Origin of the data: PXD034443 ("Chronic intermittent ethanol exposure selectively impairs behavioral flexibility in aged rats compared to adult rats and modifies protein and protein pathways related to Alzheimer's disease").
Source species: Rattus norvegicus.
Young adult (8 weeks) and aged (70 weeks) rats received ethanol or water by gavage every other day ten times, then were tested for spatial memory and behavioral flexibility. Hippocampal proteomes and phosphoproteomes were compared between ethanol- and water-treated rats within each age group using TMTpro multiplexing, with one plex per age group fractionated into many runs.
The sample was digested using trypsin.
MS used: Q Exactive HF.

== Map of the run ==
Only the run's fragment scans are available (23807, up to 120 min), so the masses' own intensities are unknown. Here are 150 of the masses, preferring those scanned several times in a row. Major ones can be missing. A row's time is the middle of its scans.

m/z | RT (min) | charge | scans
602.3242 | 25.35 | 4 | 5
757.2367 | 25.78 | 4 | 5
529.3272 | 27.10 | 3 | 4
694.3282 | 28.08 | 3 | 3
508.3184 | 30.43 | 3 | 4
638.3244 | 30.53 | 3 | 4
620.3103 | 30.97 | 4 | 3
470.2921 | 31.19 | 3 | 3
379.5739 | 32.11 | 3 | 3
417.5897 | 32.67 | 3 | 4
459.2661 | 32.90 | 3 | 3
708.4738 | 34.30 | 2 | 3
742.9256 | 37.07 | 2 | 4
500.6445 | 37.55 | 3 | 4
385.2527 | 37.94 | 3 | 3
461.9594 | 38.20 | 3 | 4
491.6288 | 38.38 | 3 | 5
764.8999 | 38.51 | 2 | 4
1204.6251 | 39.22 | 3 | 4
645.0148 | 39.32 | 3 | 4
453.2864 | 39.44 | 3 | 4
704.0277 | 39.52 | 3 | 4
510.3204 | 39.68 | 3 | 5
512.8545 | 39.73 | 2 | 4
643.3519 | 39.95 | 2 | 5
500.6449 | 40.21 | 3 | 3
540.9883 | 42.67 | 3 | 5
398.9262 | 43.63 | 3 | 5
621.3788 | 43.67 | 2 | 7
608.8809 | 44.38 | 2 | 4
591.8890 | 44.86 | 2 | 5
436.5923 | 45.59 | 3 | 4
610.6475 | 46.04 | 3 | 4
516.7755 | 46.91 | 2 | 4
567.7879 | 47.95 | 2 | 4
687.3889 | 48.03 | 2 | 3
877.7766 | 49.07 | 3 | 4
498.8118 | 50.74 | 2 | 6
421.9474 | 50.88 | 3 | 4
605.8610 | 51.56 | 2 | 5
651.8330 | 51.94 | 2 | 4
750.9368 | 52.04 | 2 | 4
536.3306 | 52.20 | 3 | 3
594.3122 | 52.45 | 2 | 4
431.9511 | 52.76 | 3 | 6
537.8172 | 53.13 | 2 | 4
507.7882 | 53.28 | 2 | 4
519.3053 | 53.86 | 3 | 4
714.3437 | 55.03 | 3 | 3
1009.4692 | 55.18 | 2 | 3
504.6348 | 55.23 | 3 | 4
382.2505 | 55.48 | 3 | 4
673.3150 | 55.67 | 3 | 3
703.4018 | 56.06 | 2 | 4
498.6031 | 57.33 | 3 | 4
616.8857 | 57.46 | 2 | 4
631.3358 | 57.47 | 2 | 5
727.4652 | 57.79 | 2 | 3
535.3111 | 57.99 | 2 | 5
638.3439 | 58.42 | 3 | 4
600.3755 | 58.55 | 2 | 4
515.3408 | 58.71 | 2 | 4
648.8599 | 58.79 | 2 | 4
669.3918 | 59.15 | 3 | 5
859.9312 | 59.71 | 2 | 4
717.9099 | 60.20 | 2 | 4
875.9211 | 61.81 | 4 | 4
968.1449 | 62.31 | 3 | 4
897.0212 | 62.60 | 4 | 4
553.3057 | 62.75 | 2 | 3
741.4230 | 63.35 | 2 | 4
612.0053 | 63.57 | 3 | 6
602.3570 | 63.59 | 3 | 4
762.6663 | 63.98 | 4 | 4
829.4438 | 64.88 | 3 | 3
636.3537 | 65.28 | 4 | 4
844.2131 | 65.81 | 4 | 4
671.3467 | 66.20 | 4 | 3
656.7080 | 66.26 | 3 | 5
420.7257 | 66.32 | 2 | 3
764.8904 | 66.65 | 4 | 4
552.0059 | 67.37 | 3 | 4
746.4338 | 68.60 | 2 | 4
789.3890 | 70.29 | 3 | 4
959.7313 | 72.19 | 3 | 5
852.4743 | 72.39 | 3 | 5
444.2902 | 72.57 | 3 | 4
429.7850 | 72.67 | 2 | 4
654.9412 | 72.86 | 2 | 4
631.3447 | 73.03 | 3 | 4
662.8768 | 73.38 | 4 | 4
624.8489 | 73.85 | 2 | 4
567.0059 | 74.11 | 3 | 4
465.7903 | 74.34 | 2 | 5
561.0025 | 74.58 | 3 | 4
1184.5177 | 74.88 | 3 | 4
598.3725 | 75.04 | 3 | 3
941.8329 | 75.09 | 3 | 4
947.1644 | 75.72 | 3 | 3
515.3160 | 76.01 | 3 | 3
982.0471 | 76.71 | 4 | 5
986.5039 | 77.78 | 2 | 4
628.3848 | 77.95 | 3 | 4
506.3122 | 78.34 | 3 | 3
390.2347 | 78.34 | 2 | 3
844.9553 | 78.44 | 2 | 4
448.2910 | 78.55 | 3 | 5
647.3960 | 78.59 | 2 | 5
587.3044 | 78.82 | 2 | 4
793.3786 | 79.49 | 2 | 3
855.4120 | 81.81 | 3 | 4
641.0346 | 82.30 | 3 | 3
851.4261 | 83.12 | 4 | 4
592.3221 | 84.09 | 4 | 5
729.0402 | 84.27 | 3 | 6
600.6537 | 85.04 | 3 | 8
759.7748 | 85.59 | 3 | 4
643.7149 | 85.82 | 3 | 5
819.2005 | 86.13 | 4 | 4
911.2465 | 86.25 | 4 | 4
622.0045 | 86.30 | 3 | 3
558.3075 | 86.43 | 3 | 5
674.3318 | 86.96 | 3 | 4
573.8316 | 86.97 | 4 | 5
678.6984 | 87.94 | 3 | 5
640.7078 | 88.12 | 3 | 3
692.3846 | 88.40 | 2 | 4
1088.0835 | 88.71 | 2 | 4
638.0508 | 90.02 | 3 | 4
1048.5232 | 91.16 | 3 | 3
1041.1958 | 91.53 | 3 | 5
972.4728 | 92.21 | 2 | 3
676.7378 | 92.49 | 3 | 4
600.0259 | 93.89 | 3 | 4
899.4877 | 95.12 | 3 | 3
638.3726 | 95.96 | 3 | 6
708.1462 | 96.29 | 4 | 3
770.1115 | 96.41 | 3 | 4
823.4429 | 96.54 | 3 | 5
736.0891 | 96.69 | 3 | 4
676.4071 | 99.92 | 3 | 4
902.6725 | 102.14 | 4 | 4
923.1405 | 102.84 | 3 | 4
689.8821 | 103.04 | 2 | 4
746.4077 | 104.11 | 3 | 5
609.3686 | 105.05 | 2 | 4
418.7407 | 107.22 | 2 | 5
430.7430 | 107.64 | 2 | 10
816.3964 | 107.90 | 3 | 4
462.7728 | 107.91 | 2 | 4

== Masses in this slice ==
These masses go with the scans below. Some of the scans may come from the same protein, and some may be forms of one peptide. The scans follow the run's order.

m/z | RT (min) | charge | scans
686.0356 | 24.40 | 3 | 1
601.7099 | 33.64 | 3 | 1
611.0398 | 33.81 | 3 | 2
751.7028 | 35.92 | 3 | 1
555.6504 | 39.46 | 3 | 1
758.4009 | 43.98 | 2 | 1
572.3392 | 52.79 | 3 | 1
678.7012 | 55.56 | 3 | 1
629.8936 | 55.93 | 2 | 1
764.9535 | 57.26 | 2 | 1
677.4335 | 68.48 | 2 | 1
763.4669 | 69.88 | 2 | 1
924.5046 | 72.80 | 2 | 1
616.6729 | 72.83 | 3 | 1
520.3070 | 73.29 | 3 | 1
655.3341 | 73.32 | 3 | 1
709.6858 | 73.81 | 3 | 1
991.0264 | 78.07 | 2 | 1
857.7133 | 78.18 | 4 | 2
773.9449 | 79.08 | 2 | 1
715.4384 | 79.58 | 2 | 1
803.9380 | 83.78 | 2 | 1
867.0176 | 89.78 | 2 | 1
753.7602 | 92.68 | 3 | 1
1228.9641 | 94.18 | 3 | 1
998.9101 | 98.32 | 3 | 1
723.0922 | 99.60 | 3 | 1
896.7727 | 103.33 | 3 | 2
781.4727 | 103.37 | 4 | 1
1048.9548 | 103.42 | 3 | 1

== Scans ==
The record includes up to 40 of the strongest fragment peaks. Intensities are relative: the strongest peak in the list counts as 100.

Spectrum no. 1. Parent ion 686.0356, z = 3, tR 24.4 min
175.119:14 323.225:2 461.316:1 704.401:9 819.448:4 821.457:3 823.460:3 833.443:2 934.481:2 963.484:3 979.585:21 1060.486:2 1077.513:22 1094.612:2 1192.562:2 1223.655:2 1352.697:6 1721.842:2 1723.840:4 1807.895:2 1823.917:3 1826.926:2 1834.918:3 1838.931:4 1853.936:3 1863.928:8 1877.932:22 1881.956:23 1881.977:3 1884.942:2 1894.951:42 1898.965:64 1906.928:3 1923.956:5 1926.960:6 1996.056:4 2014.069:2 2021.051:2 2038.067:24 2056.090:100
Likeliest peptide: (tmtpro)-RQDEEDGSLK(tmtpro)DR - secure
Source protein: FRY like transcription coactivator (Fryl, D3ZQY4)
Peak labels:
mz,ion
175.119,y1
979.585,y6
1094.612,y7
1223.655,y8
1352.697,y9
461.316,b1
704.401,b3
833.443,b4
1077.513,b6
1881.977,b11
1060.486,b6-NH3
2056.090,parent

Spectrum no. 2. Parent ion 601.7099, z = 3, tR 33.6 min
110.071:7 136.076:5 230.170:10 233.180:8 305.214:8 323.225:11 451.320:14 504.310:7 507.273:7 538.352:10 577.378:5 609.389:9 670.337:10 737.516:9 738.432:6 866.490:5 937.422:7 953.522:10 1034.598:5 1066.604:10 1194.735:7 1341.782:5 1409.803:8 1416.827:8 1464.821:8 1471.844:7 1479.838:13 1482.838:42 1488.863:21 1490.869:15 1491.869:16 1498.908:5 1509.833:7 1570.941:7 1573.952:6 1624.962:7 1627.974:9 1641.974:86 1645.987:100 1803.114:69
Likeliest peptide: (tmtpro)-K(tmtpro)ISGAEGTK(tmtpro) - probable
Source protein: Endophilin-A3 (Sh3gl3, O35180)
Peak labels:
mz,ion
451.320,y1
609.389,y3
738.432,y4
866.490,y6
953.522,y7
1066.604,y8
737.516,b1
1194.735,b6
1803.114,parent
305.214,tag ion

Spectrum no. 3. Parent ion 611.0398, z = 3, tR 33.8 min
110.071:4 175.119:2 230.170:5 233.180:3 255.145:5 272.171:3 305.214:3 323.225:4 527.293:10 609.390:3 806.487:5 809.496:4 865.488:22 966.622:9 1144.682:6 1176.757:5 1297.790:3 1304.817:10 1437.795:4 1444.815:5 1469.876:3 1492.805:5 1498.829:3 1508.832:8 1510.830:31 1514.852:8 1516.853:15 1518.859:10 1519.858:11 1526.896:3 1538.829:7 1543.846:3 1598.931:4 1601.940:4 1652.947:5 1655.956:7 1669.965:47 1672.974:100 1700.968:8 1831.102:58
Likeliest peptide: (tmtpro)-GTAK(tmtpro)PLQPSAPR - secure
Source protein: Major vault protein (Mvp, Q62667)
Peak labels:
mz,ion
175.119,y1
272.171,y2
527.293,y5
865.488,y8
1297.790,y9
1469.876,y11
966.622,b4
1176.757,b6
1304.817,b7
255.145,y2-NH3
1831.102,parent
305.214,tag ion

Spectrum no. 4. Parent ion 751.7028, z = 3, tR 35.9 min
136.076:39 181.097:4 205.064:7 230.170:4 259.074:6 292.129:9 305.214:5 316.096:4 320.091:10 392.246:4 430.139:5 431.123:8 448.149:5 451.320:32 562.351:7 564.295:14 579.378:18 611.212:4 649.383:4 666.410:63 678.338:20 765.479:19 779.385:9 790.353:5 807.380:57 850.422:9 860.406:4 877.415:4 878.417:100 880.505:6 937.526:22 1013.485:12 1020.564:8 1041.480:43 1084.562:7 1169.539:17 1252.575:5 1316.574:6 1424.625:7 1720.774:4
Likeliest peptide: (tmtpro)-SGDNEAYQM(ox)GDVSQK(tmtpro) - secure
Source protein: Single-stranded DNA-binding protein, mitochondrial (Ssbp1, P28042)
Peak labels:
mz,ion
451.320,y1
579.378,y2
666.410,y3
765.479,y4
880.505,y5
937.526,y6
1084.562,y7
392.246,b1
564.295,b3
678.338,b4
807.380,b5
878.417,b6
1041.480,b7
1169.539,b8
1316.574,b9
562.351,y2-NH3
649.383,y3-NH3
1020.564,y7-CH4SO
779.385,y11-H2O 2+
790.353,b5-NH3
860.406,b6-H2O
1252.575,b9-CH4SO
1424.625,b11-CH4SO
850.422,a6
1013.485,a7
205.064,internal M(ox)G
292.129,internal YQ
320.091,internal M(ox)GD
448.149,internal QM(ox)GD
136.076,imm Y
305.214,tag ion

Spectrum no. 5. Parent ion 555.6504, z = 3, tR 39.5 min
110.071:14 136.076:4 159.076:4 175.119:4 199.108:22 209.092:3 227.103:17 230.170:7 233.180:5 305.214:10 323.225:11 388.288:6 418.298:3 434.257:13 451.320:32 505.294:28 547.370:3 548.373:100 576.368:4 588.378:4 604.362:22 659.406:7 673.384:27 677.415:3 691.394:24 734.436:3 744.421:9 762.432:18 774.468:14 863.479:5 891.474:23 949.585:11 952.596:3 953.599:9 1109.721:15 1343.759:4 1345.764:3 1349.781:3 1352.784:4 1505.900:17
Likeliest peptide: (tmtpro)-EAVSAEPEPK(tmtpro) - secure
Source protein: ubiquitinyl hydrolase 1 (Otud4, A0ABK0LA32)
Peak labels:
mz,ion
451.320,y1
548.373,y2
677.415,y3
774.468,y4
434.257,b1
505.294,b2
604.362,b3
691.394,b4
762.432,b5
891.474,b6
659.406,y3-H2O
673.384,b4-H2O
744.421,b5-H2O
576.368,a3
734.436,a5
863.479,a6
159.076,internal SA
199.108,internal EP-CO
209.092,internal EP-H2O
227.103,internal EP
305.214,tag ion

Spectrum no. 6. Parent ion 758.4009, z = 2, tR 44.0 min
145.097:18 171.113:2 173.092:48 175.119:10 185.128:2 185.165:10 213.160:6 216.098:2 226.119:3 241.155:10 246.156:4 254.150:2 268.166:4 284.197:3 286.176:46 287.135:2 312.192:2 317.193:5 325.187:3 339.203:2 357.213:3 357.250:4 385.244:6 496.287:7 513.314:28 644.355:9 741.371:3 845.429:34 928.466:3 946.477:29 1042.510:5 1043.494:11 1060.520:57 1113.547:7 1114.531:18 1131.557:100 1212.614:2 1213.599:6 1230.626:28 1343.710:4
Likeliest peptide: no confident match

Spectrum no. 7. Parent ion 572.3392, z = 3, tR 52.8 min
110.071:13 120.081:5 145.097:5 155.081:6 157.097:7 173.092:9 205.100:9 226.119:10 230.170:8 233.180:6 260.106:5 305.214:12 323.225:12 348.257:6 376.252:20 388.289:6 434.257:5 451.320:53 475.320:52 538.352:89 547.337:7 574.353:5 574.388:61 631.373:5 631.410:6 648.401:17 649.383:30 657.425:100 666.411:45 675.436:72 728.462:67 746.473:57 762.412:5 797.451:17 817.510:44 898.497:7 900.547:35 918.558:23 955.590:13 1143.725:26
Likeliest peptide: (tmtpro)-AVVTAATMQSK(tmtpro) - secure
Source protein: Metabotropic glutamate receptor 8 (Grm8, P70579)
Peak labels:
mz,ion
451.320,y1
538.352,y2
666.411,y3
797.451,y4
898.497,y5
376.252,b1
475.320,b2
574.388,b3
675.436,b4
746.473,b5
817.510,b6
918.558,b7
648.401,y3-H2O
649.383,y3-NH3
657.425,b4-H2O
728.462,b5-H2O
900.547,b7-H2O
348.257,a1
145.097,internal TA-CO
155.081,internal TA-H2O
173.092,internal TA
260.106,internal MQ
305.214,tag ion

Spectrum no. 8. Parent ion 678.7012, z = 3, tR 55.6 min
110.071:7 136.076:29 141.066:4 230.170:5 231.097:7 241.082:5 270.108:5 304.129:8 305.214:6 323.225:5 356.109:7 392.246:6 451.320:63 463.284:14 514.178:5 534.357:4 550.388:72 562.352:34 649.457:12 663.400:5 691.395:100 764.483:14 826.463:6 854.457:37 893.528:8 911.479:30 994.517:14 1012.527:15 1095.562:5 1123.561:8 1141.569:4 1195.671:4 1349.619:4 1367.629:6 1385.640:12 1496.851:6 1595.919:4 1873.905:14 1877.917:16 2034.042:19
Likeliest peptide: (tmtpro)-SAVEYGTEEDVVK(tmtpro) - secure
Source protein: Neurobeachin (Nbea, A0A8I6AP41)
Peak labels:
mz,ion
451.320,y1
550.388,y2
649.457,y3
764.483,y4
893.528,y5
392.246,b1
463.284,b2
562.352,b3
691.395,b4
854.457,b5
911.479,b6
1012.527,b7
1141.569,b8
1385.640,b10
994.517,b7-H2O
1123.561,b8-H2O
1367.629,b10-H2O
534.357,a3
663.400,a4
826.463,a5
231.097,internal TE
136.076,imm Y
305.214,tag ion

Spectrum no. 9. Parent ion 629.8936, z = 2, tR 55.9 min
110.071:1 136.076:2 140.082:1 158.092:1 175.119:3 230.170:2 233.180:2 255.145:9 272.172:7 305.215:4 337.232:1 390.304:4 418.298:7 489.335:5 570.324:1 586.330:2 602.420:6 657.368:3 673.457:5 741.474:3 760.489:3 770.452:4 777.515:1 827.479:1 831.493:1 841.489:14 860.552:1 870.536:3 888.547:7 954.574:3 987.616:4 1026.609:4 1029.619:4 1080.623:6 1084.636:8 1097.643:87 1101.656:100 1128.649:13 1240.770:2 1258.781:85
Likeliest peptide: (tmtpro)-IALASQVPR - secure
Source protein: Endophilin-A3 (Sh3gl3, O35180)
Peak labels:
mz,ion
175.119,y1
272.172,y2
586.330,y5
657.368,y6
770.452,y7
841.489,y8
418.298,b1
489.335,b2
602.420,b3
673.457,b4
760.489,b5
888.547,b6
987.616,b7
158.092,y1-NH3
255.145,y2-NH3
870.536,b6-H2O
390.304,a1
860.552,a6
1258.781,parent
305.215,tag ion

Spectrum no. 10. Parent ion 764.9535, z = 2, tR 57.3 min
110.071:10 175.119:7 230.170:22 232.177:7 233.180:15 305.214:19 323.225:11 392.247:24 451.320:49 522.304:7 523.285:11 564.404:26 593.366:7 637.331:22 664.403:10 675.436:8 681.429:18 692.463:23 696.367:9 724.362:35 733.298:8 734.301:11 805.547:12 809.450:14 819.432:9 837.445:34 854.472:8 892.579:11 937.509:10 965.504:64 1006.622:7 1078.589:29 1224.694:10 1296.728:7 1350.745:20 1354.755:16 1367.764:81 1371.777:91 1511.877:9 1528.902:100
Likeliest peptide: (tmtpro)-SMNSLQIK(tmtpro) - secure
Source protein: RNA helicase (Ddx19a, A0A8J8Y6U2)
Peak labels:
mz,ion
451.320,y1
564.404,y2
692.463,y3
805.547,y4
892.579,y5
1006.622,y6
392.247,b1
523.285,b2
637.331,b3
724.362,b4
837.445,b5
965.504,b6
1078.589,b7
675.436,y3-NH3
819.432,b5-H2O
696.367,a4
809.450,a5
937.509,a6
1528.902,parent
305.214,tag ion

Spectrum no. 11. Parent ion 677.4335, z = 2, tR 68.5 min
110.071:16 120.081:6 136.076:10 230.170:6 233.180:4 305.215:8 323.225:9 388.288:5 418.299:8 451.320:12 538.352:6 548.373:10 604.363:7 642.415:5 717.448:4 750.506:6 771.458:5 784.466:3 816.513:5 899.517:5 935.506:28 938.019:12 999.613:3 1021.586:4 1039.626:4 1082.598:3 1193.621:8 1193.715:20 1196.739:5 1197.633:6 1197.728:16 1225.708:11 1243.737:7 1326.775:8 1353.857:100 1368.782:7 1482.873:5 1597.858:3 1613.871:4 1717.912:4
Likeliest peptide: (tmtpro)-IADLVSK(tmtpro) - probable
Source protein: DNA 5'-3' helicase (Ercc2, A0A8I6AH26)
Peak labels:
mz,ion
451.320,y1
538.352,y2
750.506,y4
418.299,b1
604.363,b3
717.448,b4
816.513,b5
1353.857,parent
305.215,tag ion

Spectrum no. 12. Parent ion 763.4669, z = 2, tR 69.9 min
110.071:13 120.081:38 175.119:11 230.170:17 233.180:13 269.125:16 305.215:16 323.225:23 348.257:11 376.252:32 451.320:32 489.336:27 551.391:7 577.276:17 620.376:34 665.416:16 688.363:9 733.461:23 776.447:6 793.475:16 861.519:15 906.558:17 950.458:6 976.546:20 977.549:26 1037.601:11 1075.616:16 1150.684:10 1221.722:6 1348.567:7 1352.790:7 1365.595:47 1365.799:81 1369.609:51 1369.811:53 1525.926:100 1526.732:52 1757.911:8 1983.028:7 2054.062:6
Likeliest peptide: (tmtpro)-ALMLQDVK(tmtpro) - secure
Source protein: Neurobeachin (Nbea, A0A8I6AP41)
Peak labels:
mz,ion
451.320,y1
665.416,y3
793.475,y4
906.558,y5
1037.601,y6
1150.684,y7
376.252,b1
489.336,b2
620.376,b3
733.461,b4
861.519,b5
976.546,b6
1075.616,b7
776.447,y4-NH3
348.257,a1
1525.926,parent
305.215,tag ion

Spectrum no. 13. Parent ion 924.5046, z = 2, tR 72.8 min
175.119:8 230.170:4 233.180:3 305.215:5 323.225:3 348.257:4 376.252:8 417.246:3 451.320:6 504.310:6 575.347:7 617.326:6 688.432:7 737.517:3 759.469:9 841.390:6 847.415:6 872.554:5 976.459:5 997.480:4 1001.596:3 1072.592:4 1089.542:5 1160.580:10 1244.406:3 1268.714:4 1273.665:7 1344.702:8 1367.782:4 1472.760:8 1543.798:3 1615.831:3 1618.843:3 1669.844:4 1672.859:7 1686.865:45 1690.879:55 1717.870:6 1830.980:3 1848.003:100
Likeliest peptide: (tmtpro)-AQALAIETEAELER - secure
Source protein: Major vault protein (Mvp, Q62667)
Peak labels:
mz,ion
175.119,y1
417.246,y3
617.326,y5
847.415,y7
976.459,y8
1089.542,y9
1160.580,y10
1273.665,y11
1344.702,y12
1472.760,y13
376.252,b1
504.310,b2
575.347,b3
688.432,b4
759.469,b5
872.554,b6
1001.596,b7
348.257,a1
1848.003,parent
305.215,tag ion

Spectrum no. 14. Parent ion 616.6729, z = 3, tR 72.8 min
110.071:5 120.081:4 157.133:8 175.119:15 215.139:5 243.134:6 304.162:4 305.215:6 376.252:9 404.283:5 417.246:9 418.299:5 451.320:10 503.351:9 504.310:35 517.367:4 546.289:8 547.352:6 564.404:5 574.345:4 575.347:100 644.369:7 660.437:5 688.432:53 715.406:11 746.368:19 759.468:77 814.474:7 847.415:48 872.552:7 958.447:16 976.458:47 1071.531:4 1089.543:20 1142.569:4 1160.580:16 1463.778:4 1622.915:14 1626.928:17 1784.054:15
The same neutral mass as scan 13, at another charge and at about the same time. Recurring here: scan 13's b5, b6, y1, y3, y7, y8, y9 and y10.
Likeliest peptide: (tmtpro)-AQALAIETEAELER - secure
Source protein: Major vault protein (Mvp, Q62667)
Peak labels:
mz,ion
175.119,y1
304.162,y2
417.246,y3
546.289,y4
746.368,y6
847.415,y7
976.458,y8
1089.543,y9
1160.580,y10
376.252,b1
504.310,b2
575.347,b3
688.432,b4
759.468,b5
872.552,b6
958.447,y8-H2O
1071.531,y9-H2O
1142.569,y10-H2O
547.352,a3
660.437,a4
215.139,internal IE-CO
243.134,internal IE
305.215,tag ion

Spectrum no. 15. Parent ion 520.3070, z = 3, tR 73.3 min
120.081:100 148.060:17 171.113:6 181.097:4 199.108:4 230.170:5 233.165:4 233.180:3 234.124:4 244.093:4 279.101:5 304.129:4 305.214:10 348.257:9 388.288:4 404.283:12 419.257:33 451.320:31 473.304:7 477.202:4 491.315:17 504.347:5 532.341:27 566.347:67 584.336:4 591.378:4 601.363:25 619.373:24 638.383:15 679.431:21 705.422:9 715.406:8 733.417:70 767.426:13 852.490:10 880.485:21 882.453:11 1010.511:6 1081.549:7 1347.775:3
Likeliest peptide: (tmtpro)-TVNNFVEK(tmtpro) - uncertain
Source protein: Adhesion G protein-coupled receptor L4 (Adgrl4, Q9ESC1), if the peptide is right
Peak labels:
mz,ion
451.320,y1
679.431,y3
619.373,b3
733.417,b4
880.485,b5
601.363,b3-H2O
715.406,b4-H2O
591.378,a3
705.422,a4
852.490,a5
120.081,imm F
305.214,tag ion

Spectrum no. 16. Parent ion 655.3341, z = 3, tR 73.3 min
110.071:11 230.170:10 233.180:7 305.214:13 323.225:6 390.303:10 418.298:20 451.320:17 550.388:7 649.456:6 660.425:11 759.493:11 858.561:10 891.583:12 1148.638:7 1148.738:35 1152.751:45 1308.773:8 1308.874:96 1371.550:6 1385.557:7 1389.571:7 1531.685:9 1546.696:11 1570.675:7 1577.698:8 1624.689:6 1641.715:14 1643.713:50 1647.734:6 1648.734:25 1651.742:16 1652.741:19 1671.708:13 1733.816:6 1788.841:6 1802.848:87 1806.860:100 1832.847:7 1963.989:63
Likeliest peptide: unidentified

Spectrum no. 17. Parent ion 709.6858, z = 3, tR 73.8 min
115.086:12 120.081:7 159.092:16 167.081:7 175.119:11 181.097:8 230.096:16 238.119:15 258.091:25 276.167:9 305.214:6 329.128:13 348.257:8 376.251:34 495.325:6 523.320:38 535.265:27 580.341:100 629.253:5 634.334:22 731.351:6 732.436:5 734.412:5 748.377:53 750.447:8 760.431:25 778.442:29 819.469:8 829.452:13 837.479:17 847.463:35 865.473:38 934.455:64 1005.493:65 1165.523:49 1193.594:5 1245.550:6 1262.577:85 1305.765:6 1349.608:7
Likeliest peptide: (tmtpro)-AFGPTSPC(cam)AWNVC(cam)VTR - secure
Source protein: Protein phosphatase 6, regulatory subunit 2 (Ppp6r2, A0A0G2JV49)
Peak labels:
mz,ion
175.119,y1
276.167,y2
535.265,y4
634.334,y5
748.377,y6
934.455,y7
1005.493,y8
1165.523,y9
1262.577,y10
1349.608,y11
376.251,b1
523.320,b2
580.341,b3
778.442,b5
865.473,b6
1193.594,b9
731.351,y6-NH3
1245.550,y10-NH3
760.431,b5-H2O
847.463,b6-H2O
348.257,a1
495.325,a2
750.447,a5
837.479,a6
230.096,internal PC(cam)-CO
258.091,internal PC(cam)
329.128,internal PC(cam)A
629.253,internal PC(cam)AWN
120.081,imm F
159.092,imm W
305.214,tag ion

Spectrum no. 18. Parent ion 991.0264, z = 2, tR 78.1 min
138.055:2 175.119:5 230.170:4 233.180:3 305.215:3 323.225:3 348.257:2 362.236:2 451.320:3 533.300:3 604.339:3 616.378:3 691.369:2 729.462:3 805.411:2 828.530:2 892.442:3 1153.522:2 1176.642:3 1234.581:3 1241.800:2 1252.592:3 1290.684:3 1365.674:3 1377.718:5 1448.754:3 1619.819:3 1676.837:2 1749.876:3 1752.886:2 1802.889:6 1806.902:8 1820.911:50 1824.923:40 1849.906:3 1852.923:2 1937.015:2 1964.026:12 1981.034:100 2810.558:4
Likeliest peptide: (tmtpro)-GGNASNSC(cam)TVLSLLGAR - secure
Source protein: Ketohexokinase (Khk, Q02974)
Peak labels:
mz,ion
175.119,y1
616.378,y6
729.462,y7
828.530,y8
1176.642,y11
1290.684,y12
1377.718,y13
1448.754,y14
1619.819,y16
362.236,b1
533.300,b3
604.339,b4
691.369,b5
805.411,b6
892.442,b7
1153.522,b9
1252.592,b10
1365.674,b11
1234.581,b10-H2O
1981.034,parent
305.215,tag ion

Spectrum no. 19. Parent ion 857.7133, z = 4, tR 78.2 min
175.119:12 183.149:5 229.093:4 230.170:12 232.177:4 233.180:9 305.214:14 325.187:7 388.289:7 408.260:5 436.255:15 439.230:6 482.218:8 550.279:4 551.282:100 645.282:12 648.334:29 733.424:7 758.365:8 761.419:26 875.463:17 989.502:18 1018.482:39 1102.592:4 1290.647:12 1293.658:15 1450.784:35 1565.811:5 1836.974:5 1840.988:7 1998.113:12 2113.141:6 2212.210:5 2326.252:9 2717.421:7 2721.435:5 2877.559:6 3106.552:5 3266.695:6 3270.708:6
Likeliest peptide: (tmtpro)-MDPLNNINVDK(tmtpro)DK(tmtpro)PYLYC(cam)FR - secure
Source protein: Neurobeachin (Nbea, A0A8I6AP41)
Peak labels:
mz,ion
175.119,y1
482.218,y3
645.282,y4
758.365,y5
1018.482,y7
1450.784,y8
1565.811,y9
1998.113,y10
2113.141,y11
2212.210,y12
2326.252,y13
2877.559,y18
436.255,b1
551.282,b2
648.334,b3
761.419,b4
875.463,b5
989.502,b6
1102.592,b7
408.260,a1
733.424,a4
229.093,internal NN
325.187,internal PLN
439.230,internal PLNN
305.214,tag ion

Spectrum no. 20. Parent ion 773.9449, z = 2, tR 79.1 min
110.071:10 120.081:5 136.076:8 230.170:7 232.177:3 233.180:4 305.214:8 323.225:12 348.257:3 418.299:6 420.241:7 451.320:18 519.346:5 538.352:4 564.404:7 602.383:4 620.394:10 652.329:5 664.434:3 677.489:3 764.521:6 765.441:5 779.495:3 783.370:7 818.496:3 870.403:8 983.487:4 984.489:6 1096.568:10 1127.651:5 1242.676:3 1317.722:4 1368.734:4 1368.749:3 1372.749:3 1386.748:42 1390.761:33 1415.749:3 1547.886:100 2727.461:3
Likeliest peptide: (tmtpro)-DTMMSLLK(tmtpro) - secure
Source protein: Lysophosphatidic acid receptor 1 (Lpar1, P61794)
Peak labels:
mz,ion
451.320,y1
564.404,y2
677.489,y3
764.521,y4
1127.651,y7
420.241,b1
652.329,b3
783.370,b4
870.403,b5
983.487,b6
1096.568,b7
305.214,tag ion

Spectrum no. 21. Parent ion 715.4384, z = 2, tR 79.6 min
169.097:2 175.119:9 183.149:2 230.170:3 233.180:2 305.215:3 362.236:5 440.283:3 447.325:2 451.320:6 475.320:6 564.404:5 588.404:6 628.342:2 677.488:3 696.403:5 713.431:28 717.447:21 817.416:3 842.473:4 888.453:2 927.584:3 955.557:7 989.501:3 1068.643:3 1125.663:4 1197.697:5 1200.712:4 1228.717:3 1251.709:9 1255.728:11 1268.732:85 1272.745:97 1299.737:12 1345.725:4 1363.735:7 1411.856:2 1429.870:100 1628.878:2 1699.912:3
Likeliest peptide: (tmtpro)-GILEPLTNLR - secure
Source protein: Protein TANC1 (Tanc1, Q6F6B3)
Peak labels:
mz,ion
175.119,y1
713.431,y6
842.473,y7
955.557,y8
1068.643,y9
362.236,b1
475.320,b2
588.404,b3
717.447,b4
927.584,b6
696.403,y6-NH3
447.325,a2
1429.870,parent
305.215,tag ion

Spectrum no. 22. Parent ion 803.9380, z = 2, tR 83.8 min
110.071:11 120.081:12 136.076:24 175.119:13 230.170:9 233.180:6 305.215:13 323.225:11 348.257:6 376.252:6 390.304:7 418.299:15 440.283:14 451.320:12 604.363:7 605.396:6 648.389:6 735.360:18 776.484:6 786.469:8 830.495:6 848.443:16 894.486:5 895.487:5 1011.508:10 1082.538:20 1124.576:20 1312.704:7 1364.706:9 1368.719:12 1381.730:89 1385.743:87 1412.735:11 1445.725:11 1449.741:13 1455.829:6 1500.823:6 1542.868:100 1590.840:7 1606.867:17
Likeliest peptide: (tmtpro)-ITEM(ox)VYNIFR at M+1 - favoured
Source protein: Neurobeachin (Nbea, A0A8I6AP41), if the peptide is right
Peak labels:
mz,ion
175.119,y1
418.299,b1
648.389,b3
894.486,b5
1124.576,y9-CH4SO
830.495,b5-CH4SO
390.304,a1
120.081,imm F
136.076,imm Y
305.215,tag ion
895.487,b5 isotope

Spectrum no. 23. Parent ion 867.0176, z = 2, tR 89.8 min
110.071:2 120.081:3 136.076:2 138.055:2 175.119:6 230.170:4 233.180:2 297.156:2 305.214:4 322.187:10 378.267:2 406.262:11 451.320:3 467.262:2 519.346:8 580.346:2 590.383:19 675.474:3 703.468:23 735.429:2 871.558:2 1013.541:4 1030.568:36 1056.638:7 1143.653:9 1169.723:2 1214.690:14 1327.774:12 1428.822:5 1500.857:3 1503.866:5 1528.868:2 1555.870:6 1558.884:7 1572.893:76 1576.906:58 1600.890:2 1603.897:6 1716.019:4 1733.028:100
Likeliest peptide: (tmtpro)-TIALPAQGLIEFR - secure
Source protein: Transcriptional regulator protein Pur-beta (Purb, Q68A21) (or a close relative)
Peak labels:
mz,ion
175.119,y1
322.187,y2
467.262,y8 2+
1030.568,y9
1143.653,y10
1214.690,y11
1327.774,y12
406.262,b1
519.346,b2
590.383,b3
703.468,b4
871.558,b6
1056.638,b8
1169.723,b9
1013.541,y9-NH3
378.267,a1
675.474,a4
1733.028,parent
297.156,internal PAQ
580.346,internal PAQGLI
120.081,imm F
305.214,tag ion

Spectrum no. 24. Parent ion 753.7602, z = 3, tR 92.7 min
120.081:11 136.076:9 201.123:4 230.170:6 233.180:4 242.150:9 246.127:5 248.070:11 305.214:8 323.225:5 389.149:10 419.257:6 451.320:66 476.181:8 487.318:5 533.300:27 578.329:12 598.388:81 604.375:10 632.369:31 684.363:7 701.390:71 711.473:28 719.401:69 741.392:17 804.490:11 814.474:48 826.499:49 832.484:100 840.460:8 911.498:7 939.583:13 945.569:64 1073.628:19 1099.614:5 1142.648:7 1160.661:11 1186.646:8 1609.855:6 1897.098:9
Likeliest peptide: (tmtpro)-NNVSLLQSC(cam)IDLFK(tmtpro) - secure
Source protein: Sorting nexin-5 (Snx5, B1H267)
Peak labels:
mz,ion
451.320,y1
598.388,y2
711.473,y3
826.499,y4
939.583,y5
1099.614,y6
1186.646,y7
419.257,b1
533.300,b2
632.369,b3
719.401,b4
832.484,b5
945.569,b6
1073.628,b7
1160.661,b8
701.390,b4-H2O
814.474,b5-H2O
1142.648,b8-H2O
604.375,a3
804.490,a5
201.123,internal SL
242.150,internal LQ
248.070,internal SC(cam)
389.149,internal C(cam)ID
476.181,internal SC(cam)ID
120.081,imm F
305.214,tag ion

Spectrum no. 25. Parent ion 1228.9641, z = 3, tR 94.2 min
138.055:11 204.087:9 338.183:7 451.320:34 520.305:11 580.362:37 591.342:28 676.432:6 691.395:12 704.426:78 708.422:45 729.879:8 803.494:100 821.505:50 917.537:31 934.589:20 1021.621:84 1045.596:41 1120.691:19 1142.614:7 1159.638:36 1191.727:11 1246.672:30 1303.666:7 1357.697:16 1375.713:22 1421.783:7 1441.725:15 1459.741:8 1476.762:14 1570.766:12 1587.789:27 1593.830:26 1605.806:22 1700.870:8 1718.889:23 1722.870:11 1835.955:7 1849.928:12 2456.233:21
Likeliest peptide: (tmtpro)-SQAIVNQNSETELMLEGDDDAVSLLQEK(tmtpro) - secure
Source protein: Neurobeachin (Nbea, A0A8I6AP41)
Peak labels:
mz,ion
451.320,y1
580.362,y2
708.422,y3
821.505,y4
934.589,y5
1021.621,y6
1120.691,y7
1191.727,y8
1421.783,y10
1593.830,y12
1722.870,y13
1835.955,y14
520.305,b2
591.342,b3
704.426,b4
803.494,b5
917.537,b6
1045.596,b7
1159.638,b8
1246.672,b9
1375.713,b10
1476.762,b11
1605.806,b12
1718.889,b13
1849.928,b14
691.395,y3-NH3
1142.614,b8-NH3
1357.697,b10-H2O
1459.741,b11-NH3
1587.789,b12-H2O
1700.870,b13-H2O
676.432,a4

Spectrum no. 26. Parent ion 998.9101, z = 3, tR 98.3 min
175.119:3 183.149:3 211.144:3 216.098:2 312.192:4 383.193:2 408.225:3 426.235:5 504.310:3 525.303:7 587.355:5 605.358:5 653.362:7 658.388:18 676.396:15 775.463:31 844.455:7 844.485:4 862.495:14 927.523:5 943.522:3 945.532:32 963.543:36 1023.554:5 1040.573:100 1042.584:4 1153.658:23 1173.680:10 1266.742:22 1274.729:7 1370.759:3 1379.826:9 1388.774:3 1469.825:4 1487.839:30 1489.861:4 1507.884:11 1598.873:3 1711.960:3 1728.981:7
Likeliest peptide: (tmtpro)-AGATAVSTPLTNVQILLPVGEPVTSVR - secure
Source protein: FCH and mu domain containing endocytic adaptor 1 (Fcho1, D3ZIM5)
Peak labels:
mz,ion
175.119,y1
658.388,y6
844.455,y8
943.522,y9
1040.573,y10
1153.658,y11
1266.742,y12
1379.826,y13
1507.884,y14
504.310,b3
605.358,b4
676.396,b5
775.463,b6
862.495,b7
963.543,b8
1173.680,b10
1274.729,b11
1388.774,b12
1487.839,b13
1728.981,b15
1023.554,y10-NH3
1489.861,y14-H2O
844.485,b7-H2O
945.532,b8-H2O
1042.584,b9-H2O
1370.759,b12-H2O
1469.825,b13-H2O
1598.873,b14-NH3
1711.960,b15-NH3
183.149,internal PL-CO
211.144,internal PL
216.098,internal TN
312.192,internal TPL
383.193,internal PVGE
426.235,internal PLTN
525.303,internal PLTNV
653.362,internal PLTNVQ

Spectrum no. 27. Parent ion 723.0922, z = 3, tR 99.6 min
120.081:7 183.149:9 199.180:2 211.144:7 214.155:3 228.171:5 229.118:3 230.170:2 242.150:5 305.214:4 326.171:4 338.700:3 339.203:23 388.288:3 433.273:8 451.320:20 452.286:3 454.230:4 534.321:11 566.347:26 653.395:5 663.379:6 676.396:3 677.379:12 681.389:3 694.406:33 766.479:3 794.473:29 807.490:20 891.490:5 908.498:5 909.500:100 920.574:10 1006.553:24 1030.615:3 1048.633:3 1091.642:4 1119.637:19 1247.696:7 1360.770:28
Likeliest peptide: (tmtpro)-QTFIDPLQLLQDK(tmtpro) - secure
Source protein: Endophilin-A3 (Sh3gl3, O35180)
Peak labels:
mz,ion
451.320,y1
566.347,y2
694.406,y3
807.490,y4
920.574,y5
1048.633,y6
433.273,b1
534.321,b2
681.389,b3
794.473,b4
909.500,b5
1006.553,b6
1119.637,b7
1247.696,b8
1360.770,b9
676.396,y3-H2O
677.379,y3-NH3
338.700,y3-H2O 2+
1030.615,y6-H2O
663.379,b3-H2O
891.490,b5-H2O
653.395,a3
766.479,a4
1091.642,a7
183.149,internal PL-CO
211.144,internal PL
214.155,internal LQ-CO
229.118,internal ID
242.150,internal LQ
326.171,internal IDP
339.203,internal PLQ
452.286,internal PLQL
454.230,internal DPLQ
120.081,imm F
305.214,tag ion

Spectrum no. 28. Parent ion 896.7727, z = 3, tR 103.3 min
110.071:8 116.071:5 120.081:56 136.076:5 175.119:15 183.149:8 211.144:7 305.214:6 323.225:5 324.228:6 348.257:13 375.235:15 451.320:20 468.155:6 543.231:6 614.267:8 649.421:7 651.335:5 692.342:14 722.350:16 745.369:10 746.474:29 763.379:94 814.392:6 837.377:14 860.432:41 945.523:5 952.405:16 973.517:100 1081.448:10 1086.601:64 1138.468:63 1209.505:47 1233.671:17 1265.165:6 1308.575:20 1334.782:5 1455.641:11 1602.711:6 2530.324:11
Likeliest peptide: (tmtpro)-EEEAPLLFFVAGEDDMTDSLR - secure
Source protein: Nucleoredoxin (Nxn, A0A8I6A4C2)
Peak labels:
mz,ion
175.119,y1
375.235,y3
722.350,y6
837.377,y7
952.405,y8
1081.448,y9
1138.468,y10
1209.505,y11
1308.575,y12
1455.641,y13
1602.711,y14
692.342,b3
763.379,b4
860.432,b5
973.517,b6
1086.601,b7
1233.671,b8
745.369,b4-H2O
945.523,a6
183.149,internal PL-CO
211.144,internal PL
324.228,internal PLL
120.081,imm F
305.214,tag ion

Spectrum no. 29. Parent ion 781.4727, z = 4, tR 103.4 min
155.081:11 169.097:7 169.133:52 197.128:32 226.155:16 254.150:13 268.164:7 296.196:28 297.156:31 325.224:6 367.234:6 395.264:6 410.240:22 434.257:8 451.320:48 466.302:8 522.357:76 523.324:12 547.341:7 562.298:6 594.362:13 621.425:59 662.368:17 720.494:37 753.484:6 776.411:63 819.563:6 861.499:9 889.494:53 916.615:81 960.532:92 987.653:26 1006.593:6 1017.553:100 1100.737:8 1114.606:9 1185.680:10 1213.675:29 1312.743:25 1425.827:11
Likeliest peptide: (tmtpro)-EIDNLAGPVVLSTPAQLIAPVVVAK(tmtpro) - secure
Source protein: Neurobeachin (Nbea, A0A8I6AP41)
Peak labels:
mz,ion
451.320,y1
522.357,y2
621.425,y3
720.494,y4
819.563,y5
916.615,y6
987.653,y7
1100.737,y8
434.257,b1
547.341,b2
662.368,b3
776.411,b4
889.494,b5
960.532,b6
1017.553,b7
1114.606,b8
1213.675,b9
1312.743,b10
1425.827,b11
861.499,a5
1185.680,a9
155.081,internal GP
169.097,internal PA
169.133,internal PV-CO
197.128,internal PV
254.150,internal GPV
268.164,internal APV
296.196,internal PVV
297.156,internal PAQ
367.234,internal APVV
395.264,internal LIAP
410.240,internal PAQL
466.302,internal PVVVA
523.324,internal PAQLI
594.362,internal PAQLIA

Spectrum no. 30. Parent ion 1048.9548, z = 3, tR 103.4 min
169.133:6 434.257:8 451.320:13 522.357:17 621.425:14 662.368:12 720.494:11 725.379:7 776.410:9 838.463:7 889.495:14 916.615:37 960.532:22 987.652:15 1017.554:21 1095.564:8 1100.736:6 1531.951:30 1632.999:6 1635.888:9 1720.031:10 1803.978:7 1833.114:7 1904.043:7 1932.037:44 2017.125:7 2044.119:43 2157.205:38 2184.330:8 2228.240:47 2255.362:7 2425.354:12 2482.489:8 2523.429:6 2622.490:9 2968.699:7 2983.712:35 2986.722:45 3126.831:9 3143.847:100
Likeliest peptide: no confident match

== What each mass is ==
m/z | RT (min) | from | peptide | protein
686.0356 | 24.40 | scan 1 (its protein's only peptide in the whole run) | (tmtpro)-RQDEEDGSLK(tmtpro)DR | Fryl (rests on one peptide)
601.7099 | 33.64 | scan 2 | (tmtpro)-K(tmtpro)ISGAEGTK(tmtpro) | Sh3gl3
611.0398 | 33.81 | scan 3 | (tmtpro)-GTAK(tmtpro)PLQPSAPR | Mvp
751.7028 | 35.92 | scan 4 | (tmtpro)-SGDNEAYQM(ox)GDVSQK(tmtpro) | Ssbp1
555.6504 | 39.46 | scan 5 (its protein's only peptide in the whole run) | (tmtpro)-EAVSAEPEPK(tmtpro) | Otud4 (rests on one peptide)
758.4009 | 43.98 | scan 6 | unassigned | -
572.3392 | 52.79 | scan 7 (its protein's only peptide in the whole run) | (tmtpro)-AVVTAATMQSK(tmtpro) | Grm8 (rests on one peptide)
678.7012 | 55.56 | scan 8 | (tmtpro)-SAVEYGTEEDVVK(tmtpro) | Nbea
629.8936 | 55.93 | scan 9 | (tmtpro)-IALASQVPR | Sh3gl3
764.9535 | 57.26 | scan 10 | (tmtpro)-SMNSLQIK(tmtpro) | Ddx19a
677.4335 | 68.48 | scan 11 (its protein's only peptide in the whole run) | (tmtpro)-IADLVSK(tmtpro) | Ercc2 (rests on one peptide)
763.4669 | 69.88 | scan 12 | (tmtpro)-ALMLQDVK(tmtpro) | Nbea
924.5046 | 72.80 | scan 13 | (tmtpro)-AQALAIETEAELER | Mvp
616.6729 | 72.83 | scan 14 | (tmtpro)-AQALAIETEAELER | Mvp
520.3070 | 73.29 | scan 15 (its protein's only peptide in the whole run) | (tmtpro)-TVNNFVEK(tmtpro) (only a guess) | Adgrl4, if the peptide is right (rests on one peptide)
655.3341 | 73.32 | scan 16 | unassigned | -
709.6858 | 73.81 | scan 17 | (tmtpro)-AFGPTSPC(cam)AWNVC(cam)VTR | Ppp6r2
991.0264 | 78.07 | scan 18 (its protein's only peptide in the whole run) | (tmtpro)-GGNASNSC(cam)TVLSLLGAR | Khk (rests on one peptide)
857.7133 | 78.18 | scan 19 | (tmtpro)-MDPLNNINVDK(tmtpro)DK(tmtpro)PYLYC(cam)FR | Nbea
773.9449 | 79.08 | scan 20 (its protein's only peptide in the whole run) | (tmtpro)-DTMMSLLK(tmtpro) | Lpar1 (rests on one peptide)
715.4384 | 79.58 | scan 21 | (tmtpro)-GILEPLTNLR | Tanc1
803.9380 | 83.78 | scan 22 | (tmtpro)-ITEM(ox)VYNIFR at M+1 (uncertain) | Nbea, if the peptide is right
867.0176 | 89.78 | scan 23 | (tmtpro)-TIALPAQGLIEFR | Purb (or a close relative)
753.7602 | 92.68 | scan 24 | (tmtpro)-NNVSLLQSC(cam)IDLFK(tmtpro) | Snx5
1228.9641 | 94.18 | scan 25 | (tmtpro)-SQAIVNQNSETELMLEGDDDAVSLLQEK(tmtpro) | Nbea
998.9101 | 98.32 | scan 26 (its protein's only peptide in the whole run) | (tmtpro)-AGATAVSTPLTNVQILLPVGEPVTSVR | Fcho1 (rests on one peptide)
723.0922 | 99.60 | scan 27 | (tmtpro)-QTFIDPLQLLQDK(tmtpro) | Sh3gl3
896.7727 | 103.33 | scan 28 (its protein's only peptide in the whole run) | (tmtpro)-EEEAPLLFFVAGEDDMTDSLR | Nxn (rests on one peptide)
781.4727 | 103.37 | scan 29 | (tmtpro)-EIDNLAGPVVLSTPAQLIAPVVVAK(tmtpro) | Nbea
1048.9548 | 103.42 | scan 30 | unassigned | -

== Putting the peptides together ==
- Scans 2, 9 and 27: 3 peptides of Endophilin-A3 (Sh3gl3, O35180). These scans cover residues 20-28, 137-149 and 244-252 of its 347 residues.
- Scans 3, 13 and 14: 2 peptides of Major vault protein (Mvp, Q62667). These scans cover residues 441-452 and 748-761 of its 861 residues.
- Scans 8, 12, 19, 25 and 29: 5 peptides of Neurobeachin (Nbea, A0A8I6AP41). These scans cover residues 257-276, 467-474, 2086-2098 and 2105-2157 of its 2956 residues. Scan 22 may belong here too.